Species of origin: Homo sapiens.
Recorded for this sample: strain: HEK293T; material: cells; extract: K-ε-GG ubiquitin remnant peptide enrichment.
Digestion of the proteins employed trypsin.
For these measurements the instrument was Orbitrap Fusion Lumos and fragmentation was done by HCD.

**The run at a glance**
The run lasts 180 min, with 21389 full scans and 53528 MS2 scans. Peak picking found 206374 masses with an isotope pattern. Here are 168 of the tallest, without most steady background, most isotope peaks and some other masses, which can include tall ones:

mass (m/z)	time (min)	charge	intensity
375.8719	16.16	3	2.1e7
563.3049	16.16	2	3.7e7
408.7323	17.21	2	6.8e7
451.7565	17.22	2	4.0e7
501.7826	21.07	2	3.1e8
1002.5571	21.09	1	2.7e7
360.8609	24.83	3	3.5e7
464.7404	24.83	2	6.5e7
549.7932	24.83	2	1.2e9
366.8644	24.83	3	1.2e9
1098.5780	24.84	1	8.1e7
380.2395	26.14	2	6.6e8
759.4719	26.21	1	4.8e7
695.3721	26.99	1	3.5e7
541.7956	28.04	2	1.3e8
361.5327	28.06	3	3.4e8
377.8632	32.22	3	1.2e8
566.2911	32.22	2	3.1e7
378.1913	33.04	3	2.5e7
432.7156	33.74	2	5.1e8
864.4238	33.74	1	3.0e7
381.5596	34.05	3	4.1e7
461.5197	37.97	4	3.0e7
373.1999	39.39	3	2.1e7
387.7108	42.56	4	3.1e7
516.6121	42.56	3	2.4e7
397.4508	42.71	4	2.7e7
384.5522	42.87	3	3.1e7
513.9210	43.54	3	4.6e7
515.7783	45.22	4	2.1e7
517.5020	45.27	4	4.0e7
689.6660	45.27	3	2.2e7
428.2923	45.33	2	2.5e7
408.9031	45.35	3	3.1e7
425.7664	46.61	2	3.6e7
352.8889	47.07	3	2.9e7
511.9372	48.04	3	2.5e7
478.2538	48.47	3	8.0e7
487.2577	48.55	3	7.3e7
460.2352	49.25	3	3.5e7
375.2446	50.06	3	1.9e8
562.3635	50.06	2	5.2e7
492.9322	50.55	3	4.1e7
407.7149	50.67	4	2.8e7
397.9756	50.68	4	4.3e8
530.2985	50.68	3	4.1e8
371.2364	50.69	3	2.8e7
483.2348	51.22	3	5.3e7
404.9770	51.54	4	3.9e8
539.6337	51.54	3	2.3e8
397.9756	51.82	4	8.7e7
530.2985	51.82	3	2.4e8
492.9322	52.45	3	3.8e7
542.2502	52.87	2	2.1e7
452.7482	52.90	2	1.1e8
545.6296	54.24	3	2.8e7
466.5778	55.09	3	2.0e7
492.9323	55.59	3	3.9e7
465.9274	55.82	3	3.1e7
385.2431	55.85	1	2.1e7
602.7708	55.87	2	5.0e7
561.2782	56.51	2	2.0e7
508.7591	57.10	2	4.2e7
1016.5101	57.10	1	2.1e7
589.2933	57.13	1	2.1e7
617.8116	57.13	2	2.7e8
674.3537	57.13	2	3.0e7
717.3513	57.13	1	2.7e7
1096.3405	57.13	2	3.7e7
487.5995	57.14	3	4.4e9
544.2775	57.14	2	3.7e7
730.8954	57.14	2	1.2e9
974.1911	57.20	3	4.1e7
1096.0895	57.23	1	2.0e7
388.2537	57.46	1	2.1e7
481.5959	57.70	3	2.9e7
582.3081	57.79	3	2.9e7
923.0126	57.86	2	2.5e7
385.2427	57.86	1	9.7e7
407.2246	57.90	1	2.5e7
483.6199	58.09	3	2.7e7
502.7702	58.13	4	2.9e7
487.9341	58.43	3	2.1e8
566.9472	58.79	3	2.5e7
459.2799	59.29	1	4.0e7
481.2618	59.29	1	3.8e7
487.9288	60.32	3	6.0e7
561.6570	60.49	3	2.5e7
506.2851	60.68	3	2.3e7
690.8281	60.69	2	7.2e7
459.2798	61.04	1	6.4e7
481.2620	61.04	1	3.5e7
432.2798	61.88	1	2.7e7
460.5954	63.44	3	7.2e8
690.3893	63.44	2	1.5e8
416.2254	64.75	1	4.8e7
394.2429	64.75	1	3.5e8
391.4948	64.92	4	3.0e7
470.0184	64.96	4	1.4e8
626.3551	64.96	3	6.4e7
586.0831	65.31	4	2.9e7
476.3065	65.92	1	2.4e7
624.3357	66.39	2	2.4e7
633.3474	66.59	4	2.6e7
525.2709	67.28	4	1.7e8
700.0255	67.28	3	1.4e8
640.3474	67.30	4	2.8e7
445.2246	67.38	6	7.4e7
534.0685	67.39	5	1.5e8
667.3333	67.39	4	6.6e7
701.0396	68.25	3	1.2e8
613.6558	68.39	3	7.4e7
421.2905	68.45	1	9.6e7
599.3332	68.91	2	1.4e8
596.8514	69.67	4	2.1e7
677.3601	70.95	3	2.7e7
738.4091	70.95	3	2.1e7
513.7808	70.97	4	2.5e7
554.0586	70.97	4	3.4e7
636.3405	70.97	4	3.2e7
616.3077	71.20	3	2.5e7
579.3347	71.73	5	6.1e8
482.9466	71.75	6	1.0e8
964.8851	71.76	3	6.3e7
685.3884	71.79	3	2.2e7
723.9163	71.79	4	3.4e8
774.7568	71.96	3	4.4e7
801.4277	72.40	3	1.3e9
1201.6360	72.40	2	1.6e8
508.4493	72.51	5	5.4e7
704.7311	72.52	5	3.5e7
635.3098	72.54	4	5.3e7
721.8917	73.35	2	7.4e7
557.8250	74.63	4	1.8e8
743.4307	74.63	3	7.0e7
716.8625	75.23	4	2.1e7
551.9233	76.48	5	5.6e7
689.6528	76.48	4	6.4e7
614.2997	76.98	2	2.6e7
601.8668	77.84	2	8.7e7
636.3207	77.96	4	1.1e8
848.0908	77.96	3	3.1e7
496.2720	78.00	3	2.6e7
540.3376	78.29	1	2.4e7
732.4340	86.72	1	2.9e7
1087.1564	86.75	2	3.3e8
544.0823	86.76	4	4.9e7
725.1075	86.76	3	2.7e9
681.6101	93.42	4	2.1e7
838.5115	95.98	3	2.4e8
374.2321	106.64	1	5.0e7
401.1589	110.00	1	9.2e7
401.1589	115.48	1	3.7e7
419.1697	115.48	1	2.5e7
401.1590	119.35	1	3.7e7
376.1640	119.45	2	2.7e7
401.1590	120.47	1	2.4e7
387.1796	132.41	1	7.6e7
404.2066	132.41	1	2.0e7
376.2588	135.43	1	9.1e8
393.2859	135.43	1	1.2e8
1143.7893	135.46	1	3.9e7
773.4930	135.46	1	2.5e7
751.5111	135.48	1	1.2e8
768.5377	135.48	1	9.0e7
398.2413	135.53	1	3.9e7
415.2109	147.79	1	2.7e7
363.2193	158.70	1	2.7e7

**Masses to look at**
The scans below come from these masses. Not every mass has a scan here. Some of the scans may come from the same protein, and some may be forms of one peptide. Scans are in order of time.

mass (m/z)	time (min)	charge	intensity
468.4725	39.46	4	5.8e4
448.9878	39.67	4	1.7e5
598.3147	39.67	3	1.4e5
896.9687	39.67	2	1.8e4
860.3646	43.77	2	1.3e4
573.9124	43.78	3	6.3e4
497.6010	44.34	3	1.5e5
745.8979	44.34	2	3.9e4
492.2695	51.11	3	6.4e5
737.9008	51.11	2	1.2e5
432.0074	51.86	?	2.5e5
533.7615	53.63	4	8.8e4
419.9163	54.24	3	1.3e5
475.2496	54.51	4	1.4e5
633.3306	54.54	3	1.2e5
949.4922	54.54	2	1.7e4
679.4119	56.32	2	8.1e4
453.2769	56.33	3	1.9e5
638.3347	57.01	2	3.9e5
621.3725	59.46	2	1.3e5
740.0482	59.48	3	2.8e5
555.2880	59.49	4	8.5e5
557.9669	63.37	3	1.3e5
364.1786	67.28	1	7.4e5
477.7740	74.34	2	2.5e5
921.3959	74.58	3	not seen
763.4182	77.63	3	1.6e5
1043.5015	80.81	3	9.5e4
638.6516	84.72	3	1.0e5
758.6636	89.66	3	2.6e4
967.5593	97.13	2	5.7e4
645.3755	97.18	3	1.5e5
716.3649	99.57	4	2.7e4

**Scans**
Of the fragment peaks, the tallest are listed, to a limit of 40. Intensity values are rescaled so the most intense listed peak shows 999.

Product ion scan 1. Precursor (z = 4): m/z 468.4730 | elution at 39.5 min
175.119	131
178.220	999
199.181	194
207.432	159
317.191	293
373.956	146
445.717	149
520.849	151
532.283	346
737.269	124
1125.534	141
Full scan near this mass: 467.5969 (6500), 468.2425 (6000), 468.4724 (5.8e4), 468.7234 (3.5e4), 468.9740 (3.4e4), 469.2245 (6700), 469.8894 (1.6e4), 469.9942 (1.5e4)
Proposed sequence: K(+114.04)QYDQFGDDKSQAAR, tentative; KQYDQFGDDK(+114.04)SQAAR, tentative
Annotation for the leading candidate:
532.283,y5
317.191,y3
445.717,y8²⁺
175.119,y1

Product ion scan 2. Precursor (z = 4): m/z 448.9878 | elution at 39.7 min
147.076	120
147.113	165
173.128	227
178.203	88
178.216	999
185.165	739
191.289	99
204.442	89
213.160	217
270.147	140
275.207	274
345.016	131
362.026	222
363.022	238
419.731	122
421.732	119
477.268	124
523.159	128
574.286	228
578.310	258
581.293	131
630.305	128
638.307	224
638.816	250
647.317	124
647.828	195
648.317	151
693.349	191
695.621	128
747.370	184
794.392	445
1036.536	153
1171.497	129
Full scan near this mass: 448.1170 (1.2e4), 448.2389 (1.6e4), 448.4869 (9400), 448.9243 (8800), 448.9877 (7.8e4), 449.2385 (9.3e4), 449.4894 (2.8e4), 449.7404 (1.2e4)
Proposed sequence: VISSIEQK(+114.04)TDTSDKK, firm
Annotation:
185.165,a2
794.392,y7
275.207,y2
578.310,y5
638.816,y10-NH3²⁺
574.286,y9-NH3²⁺
638.307,y10-H2O²⁺
213.160,b2
693.349,y6
747.370,y12²⁺
147.113,y1
1036.536,y8
647.317,y10²⁺
477.268,y4

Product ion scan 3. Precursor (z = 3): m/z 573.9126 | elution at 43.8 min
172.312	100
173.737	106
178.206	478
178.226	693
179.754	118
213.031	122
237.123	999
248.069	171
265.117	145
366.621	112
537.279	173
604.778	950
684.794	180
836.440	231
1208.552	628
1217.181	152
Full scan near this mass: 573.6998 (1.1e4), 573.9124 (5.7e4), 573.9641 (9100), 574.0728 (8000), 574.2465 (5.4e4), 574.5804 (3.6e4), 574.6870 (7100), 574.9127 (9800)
Proposed sequence: TYSC(+57.02)PDC(+57.02)GK(+114.04)TFNR, good
Annotation:
237.123,a2
604.778,y9²⁺
1208.552,y9
836.440,y6
684.794,y10²⁺
537.279,y4
248.069,internal SC(+57.02)
265.117,b2

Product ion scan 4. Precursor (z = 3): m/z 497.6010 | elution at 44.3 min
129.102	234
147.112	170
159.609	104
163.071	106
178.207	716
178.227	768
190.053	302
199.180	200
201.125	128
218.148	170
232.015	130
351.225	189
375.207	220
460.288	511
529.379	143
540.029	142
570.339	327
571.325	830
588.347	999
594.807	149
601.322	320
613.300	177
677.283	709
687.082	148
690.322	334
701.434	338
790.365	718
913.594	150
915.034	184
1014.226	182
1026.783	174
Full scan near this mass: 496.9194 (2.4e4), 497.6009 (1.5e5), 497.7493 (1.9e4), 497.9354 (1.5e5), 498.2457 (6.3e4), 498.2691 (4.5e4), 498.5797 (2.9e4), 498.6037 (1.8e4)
Proposed sequence: (+42.01)-M(+15.99)EKTELIQK(+114.04)AK, firm
Annotation:
588.347,y4
571.325,y4-NH3
790.365,b6
677.283,b5
460.288,y3
701.434,y5
570.339,y4-H2O
190.053,b1
129.102,y1-H2O
351.225,y5²⁺
147.112,y1
218.148,y2
201.125,y2-NH3

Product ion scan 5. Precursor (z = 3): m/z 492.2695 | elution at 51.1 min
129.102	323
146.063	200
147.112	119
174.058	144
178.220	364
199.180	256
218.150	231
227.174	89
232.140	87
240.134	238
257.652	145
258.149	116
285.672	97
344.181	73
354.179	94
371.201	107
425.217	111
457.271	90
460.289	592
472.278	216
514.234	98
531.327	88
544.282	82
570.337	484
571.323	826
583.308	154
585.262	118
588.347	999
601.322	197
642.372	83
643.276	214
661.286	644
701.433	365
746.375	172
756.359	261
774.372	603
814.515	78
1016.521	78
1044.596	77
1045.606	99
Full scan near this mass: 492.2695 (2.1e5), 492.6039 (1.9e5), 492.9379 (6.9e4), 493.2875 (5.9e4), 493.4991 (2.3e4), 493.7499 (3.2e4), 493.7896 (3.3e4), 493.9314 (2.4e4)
Compared with scan 4, the neutral mass is about 15.99 Da lighter. Recurring here: scan 4's y1, y2, y3, y4 and y5. Moved by the same mass: scan 4's b1 to 174.058, b5 to 661.286, b6 to 774.372.
Proposed sequence: (+42.01)-MEKTELIQK(+114.04)AK, firm
Annotation:
588.347,y4
571.323,y4-NH3
661.286,b5
774.372,b6
460.289,y3
570.337,y4-H2O
701.433,y5
129.102,y1-H2O
756.359,b6-H2O
199.180,internal LI-CO
218.150,y2
472.278,y7²⁺
643.276,b5-H2O
146.063,a1
746.375,a6
174.058,b1
147.112,y1
371.201,internal QK(+114.04)
1045.606,y8 iso1
514.234,b4-H2O
227.174,internal LI
642.372,y10-H2O²⁺
814.515,y6
1044.596,y8
344.181,internal TEL

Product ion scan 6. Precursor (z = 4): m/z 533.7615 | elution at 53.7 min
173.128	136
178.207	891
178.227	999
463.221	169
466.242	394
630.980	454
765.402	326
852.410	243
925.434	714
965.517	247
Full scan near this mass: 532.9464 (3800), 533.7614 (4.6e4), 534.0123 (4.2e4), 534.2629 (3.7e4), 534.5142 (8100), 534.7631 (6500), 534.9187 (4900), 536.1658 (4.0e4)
Proposed sequence: GGQGPRPNIC(+57.02)GIC(+57.02)GK(+114.04)SFGR, tentative
Annotation:
925.434,y7
466.242,y4
765.402,y6
463.221,y7²⁺

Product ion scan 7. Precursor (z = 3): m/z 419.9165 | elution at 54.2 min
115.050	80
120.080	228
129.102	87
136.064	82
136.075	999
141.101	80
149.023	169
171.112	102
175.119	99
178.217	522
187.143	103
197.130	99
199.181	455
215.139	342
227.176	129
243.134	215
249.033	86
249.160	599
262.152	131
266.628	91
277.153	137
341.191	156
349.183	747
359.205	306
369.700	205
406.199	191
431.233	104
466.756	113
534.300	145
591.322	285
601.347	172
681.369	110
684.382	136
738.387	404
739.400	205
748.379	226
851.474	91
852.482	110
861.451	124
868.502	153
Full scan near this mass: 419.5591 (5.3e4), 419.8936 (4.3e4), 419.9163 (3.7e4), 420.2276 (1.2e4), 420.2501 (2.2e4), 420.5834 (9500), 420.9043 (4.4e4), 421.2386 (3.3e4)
Proposed sequence: LIVALM(+15.99)K(+114.04)PSR, firm
Annotation:
199.181,a2
359.205,y3
748.379,y5
601.347,y4
341.191,y3-H2O
868.502,y7-CH4SO
684.382,y5-CH4SO
262.152,y2
227.176,b2
861.451,y6
466.756,y7²⁺
431.233,y6²⁺
175.119,y1

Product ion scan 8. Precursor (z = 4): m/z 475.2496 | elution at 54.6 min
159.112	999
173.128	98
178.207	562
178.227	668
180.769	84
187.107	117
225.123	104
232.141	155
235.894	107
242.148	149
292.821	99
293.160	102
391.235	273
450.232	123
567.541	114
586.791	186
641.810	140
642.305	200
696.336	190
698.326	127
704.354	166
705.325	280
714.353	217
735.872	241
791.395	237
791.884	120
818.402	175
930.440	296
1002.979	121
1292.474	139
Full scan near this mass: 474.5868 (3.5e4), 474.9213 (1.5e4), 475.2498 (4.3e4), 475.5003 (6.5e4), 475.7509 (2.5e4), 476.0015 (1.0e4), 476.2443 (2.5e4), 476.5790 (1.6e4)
Proposed sequence: SVLQAVQK(+114.04)TDEGHPFK, good
Annotation:
159.112,a2
930.440,y8
391.235,y3
735.872,y12²⁺
791.395,y13-NH3²⁺
714.353,y6
642.305,y10-NH3²⁺
696.336,y6-H2O
586.791,y9²⁺
242.148,internal LQ
641.810,y10-H2O²⁺
187.107,b2
293.160,y5²⁺

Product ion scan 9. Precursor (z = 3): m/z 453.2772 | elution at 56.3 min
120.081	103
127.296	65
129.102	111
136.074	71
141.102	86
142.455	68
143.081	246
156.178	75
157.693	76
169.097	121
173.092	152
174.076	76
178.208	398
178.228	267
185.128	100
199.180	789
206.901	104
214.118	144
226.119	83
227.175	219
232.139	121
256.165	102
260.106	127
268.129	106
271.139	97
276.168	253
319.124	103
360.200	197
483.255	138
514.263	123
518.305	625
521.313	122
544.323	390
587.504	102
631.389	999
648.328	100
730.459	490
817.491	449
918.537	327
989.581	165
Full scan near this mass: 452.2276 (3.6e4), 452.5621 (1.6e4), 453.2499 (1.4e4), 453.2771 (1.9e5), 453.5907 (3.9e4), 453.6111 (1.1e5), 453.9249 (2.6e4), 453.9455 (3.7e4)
Proposed sequence: LIAAATSVLK(+114.04)TR, firm
Annotation:
631.389,y4
199.180,a2
518.305,y3
730.459,y5
817.491,y6
918.537,y7
276.168,y2
143.081,internal AA
227.175,b2
989.581,y8
173.092,internal AT
214.118,internal AAA
256.165,internal IAA
185.128,internal IA

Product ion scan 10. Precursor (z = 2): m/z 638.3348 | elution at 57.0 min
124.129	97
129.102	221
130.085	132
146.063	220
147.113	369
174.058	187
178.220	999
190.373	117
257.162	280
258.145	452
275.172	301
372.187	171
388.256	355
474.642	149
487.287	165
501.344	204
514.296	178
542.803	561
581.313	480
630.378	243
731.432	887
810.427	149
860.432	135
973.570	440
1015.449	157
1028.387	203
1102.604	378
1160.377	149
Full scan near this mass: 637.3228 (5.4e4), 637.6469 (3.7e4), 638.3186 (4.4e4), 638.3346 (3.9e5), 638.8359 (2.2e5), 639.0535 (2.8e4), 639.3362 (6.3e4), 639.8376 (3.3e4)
Proposed sequence: (+42.01)-MEK(+114.04)TELIQK, firm
Annotation:
731.432,y6
542.803,y8-H2O²⁺
258.145,y2-NH3
973.570,y7
1102.604,y8
147.113,y1
388.256,y3
275.172,y2
257.162,y2-H2O
630.378,y5
129.102,y1-H2O
146.063,a1
501.344,y4
174.058,b1
372.187,internal EK(+114.04)
487.287,y7²⁺
130.085,y1-NH3

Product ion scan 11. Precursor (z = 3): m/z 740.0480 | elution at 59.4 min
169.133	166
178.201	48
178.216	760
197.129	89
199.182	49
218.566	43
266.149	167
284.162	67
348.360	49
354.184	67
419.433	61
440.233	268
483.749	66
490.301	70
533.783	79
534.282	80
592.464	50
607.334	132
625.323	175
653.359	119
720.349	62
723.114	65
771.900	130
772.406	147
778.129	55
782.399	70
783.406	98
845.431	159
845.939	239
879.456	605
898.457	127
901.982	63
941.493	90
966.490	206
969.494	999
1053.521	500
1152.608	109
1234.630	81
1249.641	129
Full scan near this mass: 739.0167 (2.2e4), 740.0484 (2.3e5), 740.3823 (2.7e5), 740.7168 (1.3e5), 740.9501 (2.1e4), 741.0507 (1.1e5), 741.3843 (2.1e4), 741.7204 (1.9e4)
Proposed sequence: LWAHVYAGAPVSSPEYTK(+114.04)K, good
Annotation:
969.494,b9
879.456,y6
1053.521,y8
440.233,y6²⁺
966.490,y7
625.323,y10²⁺
266.149,internal PVS-H2O
169.133,internal PV-CO
607.334,b5
1249.641,y10
898.457,b8
653.359,y4
941.493,a9
197.129,internal PV
1234.630,b12-H2O
534.282,b10²⁺ iso1
533.783,b10²⁺
782.399,y5
490.301,y3
284.162,internal PVS
483.749,y7²⁺

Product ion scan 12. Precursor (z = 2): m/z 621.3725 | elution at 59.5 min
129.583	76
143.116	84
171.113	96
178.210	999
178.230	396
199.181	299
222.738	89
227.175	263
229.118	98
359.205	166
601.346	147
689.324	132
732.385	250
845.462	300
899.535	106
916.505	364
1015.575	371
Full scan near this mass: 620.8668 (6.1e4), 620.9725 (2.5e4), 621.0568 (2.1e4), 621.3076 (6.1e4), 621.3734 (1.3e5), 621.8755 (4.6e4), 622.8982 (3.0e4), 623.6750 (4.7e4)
Relative to scan 7, the neutral mass is about 16.00 Da lighter. Recurring here: that scan's b2, y3 and y4. Moved by the same mass: that scan's y5 to 732.385, y6 to 845.462.
Proposed sequence: LIVALMK(+114.04)PSR, firm
Annotation:
1015.575,y8
916.505,y7
845.462,y6
199.181,a2
227.175,b2
732.385,y5
359.205,y3
601.346,y4
171.113,internal VA

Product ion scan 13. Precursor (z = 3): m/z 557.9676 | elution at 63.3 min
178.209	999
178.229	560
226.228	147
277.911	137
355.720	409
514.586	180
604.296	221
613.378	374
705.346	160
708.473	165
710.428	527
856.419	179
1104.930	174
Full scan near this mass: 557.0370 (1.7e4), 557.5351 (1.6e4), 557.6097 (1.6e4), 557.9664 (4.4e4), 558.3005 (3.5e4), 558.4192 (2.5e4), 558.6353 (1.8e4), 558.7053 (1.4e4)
Proposed sequence: IPETYPFNPPK(+114.04)VR, good
Annotation:
710.428,y5
355.720,y5²⁺
613.378,y4
604.296,b5

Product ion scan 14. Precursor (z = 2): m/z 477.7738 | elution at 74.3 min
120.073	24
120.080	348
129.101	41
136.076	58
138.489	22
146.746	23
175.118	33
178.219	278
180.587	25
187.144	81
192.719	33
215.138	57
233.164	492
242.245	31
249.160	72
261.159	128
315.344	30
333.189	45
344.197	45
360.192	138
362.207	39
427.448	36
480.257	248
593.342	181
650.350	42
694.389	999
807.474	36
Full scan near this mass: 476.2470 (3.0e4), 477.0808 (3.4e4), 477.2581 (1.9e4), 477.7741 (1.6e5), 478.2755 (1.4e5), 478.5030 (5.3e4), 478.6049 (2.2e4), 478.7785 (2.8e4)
Proposed sequence: FITIFGTR, firm
Annotation:
694.389,y6
233.164,a2
120.080,imm. F
480.257,y4
593.342,y5
261.159,b2
187.144,internal IT-CO
215.138,internal IT
344.197,b3-H2O
333.189,y3
362.207,b3
807.474,y7
175.118,y1

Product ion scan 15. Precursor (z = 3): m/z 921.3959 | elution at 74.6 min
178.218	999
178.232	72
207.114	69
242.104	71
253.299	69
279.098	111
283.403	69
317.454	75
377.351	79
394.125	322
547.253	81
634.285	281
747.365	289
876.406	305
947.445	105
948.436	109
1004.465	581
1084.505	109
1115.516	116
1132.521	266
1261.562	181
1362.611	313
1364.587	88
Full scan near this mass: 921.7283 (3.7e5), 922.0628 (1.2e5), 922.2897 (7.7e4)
Proposed sequence: YDDMATC(+57.02)MK(+114.04)AVTEQGAELSNEER, firm
Annotation:
1004.465,y9
394.125,b3
1362.611,y12
876.406,y7
747.365,y6
634.285,y5
1132.521,y10
1261.562,y11
279.098,b2
947.445,y8
547.253,y4

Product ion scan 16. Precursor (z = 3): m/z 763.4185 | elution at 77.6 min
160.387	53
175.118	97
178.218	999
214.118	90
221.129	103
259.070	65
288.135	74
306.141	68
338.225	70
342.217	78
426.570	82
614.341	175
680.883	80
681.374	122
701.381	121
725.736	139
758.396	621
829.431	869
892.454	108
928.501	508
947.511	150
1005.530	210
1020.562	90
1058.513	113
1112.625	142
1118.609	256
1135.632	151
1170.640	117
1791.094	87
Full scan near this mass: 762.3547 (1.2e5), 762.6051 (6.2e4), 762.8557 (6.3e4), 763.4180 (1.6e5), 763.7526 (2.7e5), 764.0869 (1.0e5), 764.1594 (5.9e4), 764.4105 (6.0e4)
Proposed sequence: FTGLSKEELLK(+114.04)VAGSPGWVR, firm
Annotation:
829.431,y8
758.396,y7
928.501,y9
1118.609,b10
1005.530,b9
614.341,y5
701.381,y6
1170.640,y10
892.454,b8
221.129,a2
175.118,y1
1020.562,y18²⁺
680.883,b11²⁺
342.217,internal K(+114.04)V
288.135,b3-H2O
306.141,b3

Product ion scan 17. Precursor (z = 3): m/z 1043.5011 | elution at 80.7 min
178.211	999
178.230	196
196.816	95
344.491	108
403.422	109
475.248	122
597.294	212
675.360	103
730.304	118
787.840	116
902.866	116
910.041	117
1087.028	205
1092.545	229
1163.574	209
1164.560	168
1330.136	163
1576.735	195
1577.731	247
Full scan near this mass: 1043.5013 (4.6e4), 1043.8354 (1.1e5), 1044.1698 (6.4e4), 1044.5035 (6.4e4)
Proposed sequence: EVELNELEPEK(+114.04)QPMNAASGAAMSLAGAEK, tentative
Annotation:
1577.731,y17 iso1
1092.545,y12
597.294,internal PEK(+114.04)Q
1163.574,y13
1087.028,y21²⁺
1576.735,y17
1164.560,b10-H2O
475.248,y5
675.360,y7

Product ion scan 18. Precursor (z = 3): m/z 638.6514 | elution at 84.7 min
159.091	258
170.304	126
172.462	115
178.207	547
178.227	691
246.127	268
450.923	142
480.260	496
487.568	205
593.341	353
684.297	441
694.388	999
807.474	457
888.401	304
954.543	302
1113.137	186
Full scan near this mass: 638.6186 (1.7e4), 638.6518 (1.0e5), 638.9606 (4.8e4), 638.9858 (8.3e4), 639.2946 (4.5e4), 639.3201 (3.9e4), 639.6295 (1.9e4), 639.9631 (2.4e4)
Relative to scan 14, the neutral mass is about 959.40 Da heavier. Recurring here: scan 14's y4, y5, y6 and y7.
Proposed sequence: WGTDEEK(+114.04)FITIFGTR, good
Annotation:
694.388,y6
480.260,y4
807.474,y7
593.341,y5
954.543,y8
159.091,imm. W

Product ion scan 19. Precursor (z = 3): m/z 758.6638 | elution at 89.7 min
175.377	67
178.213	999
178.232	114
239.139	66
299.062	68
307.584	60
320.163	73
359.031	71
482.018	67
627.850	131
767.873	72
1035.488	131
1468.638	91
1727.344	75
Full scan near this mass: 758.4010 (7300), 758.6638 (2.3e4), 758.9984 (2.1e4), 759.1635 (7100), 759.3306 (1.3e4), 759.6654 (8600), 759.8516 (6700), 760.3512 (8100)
Proposed sequence: (+42.01)-TLESMMAC(+57.02)C(+57.02)LSDEVK(+114.04)ESK, tentative
Annotation:
1035.488,y8
1468.638,y11
239.139,b2-H2O

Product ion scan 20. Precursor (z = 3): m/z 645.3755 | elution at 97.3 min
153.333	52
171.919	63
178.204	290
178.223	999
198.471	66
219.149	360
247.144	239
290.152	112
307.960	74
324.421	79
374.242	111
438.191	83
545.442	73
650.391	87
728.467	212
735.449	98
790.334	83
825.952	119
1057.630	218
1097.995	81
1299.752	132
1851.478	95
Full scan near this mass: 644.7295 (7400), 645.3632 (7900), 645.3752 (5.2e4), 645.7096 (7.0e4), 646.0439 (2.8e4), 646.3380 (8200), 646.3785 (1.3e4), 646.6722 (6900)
Proposed sequence: FVFAAVK(+114.04)DTILQLNLK, good
Annotation:
219.149,a2
247.144,b2
1057.630,y9
728.467,y6
1299.752,y10
290.152,internal FAA
374.242,y3
735.449,y12²⁺
650.391,y10²⁺

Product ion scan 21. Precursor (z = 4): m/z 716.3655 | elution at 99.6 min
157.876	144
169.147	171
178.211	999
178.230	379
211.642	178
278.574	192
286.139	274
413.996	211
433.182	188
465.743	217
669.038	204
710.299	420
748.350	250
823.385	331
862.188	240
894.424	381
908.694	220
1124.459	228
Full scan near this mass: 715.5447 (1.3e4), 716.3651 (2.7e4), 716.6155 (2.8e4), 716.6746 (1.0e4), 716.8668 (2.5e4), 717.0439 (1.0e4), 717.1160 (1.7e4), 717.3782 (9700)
Proposed sequence: DAVLLLFANK(+114.04)QDLPNAMAISEMTDK, tentative
Annotation:
710.299,y6
894.424,y8
823.385,y7
286.139,b3

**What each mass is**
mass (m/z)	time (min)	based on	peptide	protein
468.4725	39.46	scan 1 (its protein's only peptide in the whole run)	K(+114.04)QYDQFGDDKSQAAR (site uncertain)	DNAJB12 (rests on one peptide)
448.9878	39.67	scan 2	VISSIEQK(+114.04)TDTSDKK	YWHAQ
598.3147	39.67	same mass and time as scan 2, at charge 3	VISSIEQK(+114.04)TDTSDKK	YWHAQ
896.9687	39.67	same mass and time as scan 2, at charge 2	VISSIEQK(+114.04)TDTSDKK	YWHAQ
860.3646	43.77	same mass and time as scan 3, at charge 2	TYSC(+57.02)PDC(+57.02)GK(+114.04)TFNR	ZNF768
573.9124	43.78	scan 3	TYSC(+57.02)PDC(+57.02)GK(+114.04)TFNR	ZNF768
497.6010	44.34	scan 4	(+42.01)-M(+15.99)EKTELIQK(+114.04)AK	YWHAQ
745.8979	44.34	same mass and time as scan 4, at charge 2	(+42.01)-M(+15.99)EKTELIQK(+114.04)AK	YWHAQ
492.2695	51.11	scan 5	(+42.01)-MEKTELIQK(+114.04)AK	YWHAQ
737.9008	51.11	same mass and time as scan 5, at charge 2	(+42.01)-MEKTELIQK(+114.04)AK	YWHAQ
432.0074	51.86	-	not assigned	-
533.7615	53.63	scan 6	GGQGPRPNIC(+57.02)GIC(+57.02)GK(+114.04)SFGR (uncertain)	ZNF768, if the peptide is right
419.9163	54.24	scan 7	LIVALM(+15.99)K(+114.04)PSR	ANXA5
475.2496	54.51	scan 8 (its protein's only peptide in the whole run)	SVLQAVQK(+114.04)TDEGHPFK	RTN1 (rests on one peptide)
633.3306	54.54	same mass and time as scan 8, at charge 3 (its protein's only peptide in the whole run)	SVLQAVQK(+114.04)TDEGHPFK	RTN1 (rests on one peptide)
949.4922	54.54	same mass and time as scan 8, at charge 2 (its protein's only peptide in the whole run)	SVLQAVQK(+114.04)TDEGHPFK	RTN1 (rests on one peptide)
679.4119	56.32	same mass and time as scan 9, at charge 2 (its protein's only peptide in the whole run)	LIAAATSVLK(+114.04)TR	CCNC (rests on one peptide)
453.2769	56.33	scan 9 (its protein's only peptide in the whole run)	LIAAATSVLK(+114.04)TR	CCNC (rests on one peptide)
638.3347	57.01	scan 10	(+42.01)-MEK(+114.04)TELIQK	YWHAQ
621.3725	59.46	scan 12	LIVALMK(+114.04)PSR	ANXA5
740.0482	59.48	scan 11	LWAHVYAGAPVSSPEYTK(+114.04)K	UBE2K
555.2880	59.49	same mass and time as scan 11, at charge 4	LWAHVYAGAPVSSPEYTK(+114.04)K	UBE2K
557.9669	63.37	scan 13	IPETYPFNPPK(+114.04)VR	UBE2K
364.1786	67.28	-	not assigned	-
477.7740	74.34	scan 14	FITIFGTR	ANXA5
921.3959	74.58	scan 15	YDDMATC(+57.02)MK(+114.04)AVTEQGAELSNEER	YWHAQ
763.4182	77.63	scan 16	FTGLSKEELLK(+114.04)VAGSPGWVR	SLC3A2
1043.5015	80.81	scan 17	EVELNELEPEK(+114.04)QPMNAASGAAMSLAGAEK (uncertain)	SLC3A2, if the peptide is right
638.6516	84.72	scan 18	WGTDEEK(+114.04)FITIFGTR	ANXA5
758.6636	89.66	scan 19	(+42.01)-TLESMMAC(+57.02)C(+57.02)LSDEVK(+114.04)ESK (uncertain)	GNA11, if the peptide is right
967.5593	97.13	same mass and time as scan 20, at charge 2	FVFAAVK(+114.04)DTILQLNLK	GNA11 (or a close relative)
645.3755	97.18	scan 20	FVFAAVK(+114.04)DTILQLNLK	GNA11 (or a close relative)
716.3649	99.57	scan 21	DAVLLLFANK(+114.04)QDLPNAMAISEMTDK (uncertain)	ARF4, if the peptide is right

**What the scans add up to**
- Scans 2, 4, 5, 10 and 15: 4 peptides of 14-3-3 protein theta (YWHAQ, P27348). These scans cover residues 1-11, 19-41 and 61-75 of its 245 residues.
- Scans 7, 12, 14 and 18: 3 peptides of Annexin A5 (ANXA5, P08758). These scans cover residues 80-89 and 187-201 of its 320 residues.
- Scans 11 and 13: 2 peptides of Ubiquitin-conjugating enzyme E2 K (UBE2K, P61086). These scans cover residues 62-74 and 147-165 of its 200 residues.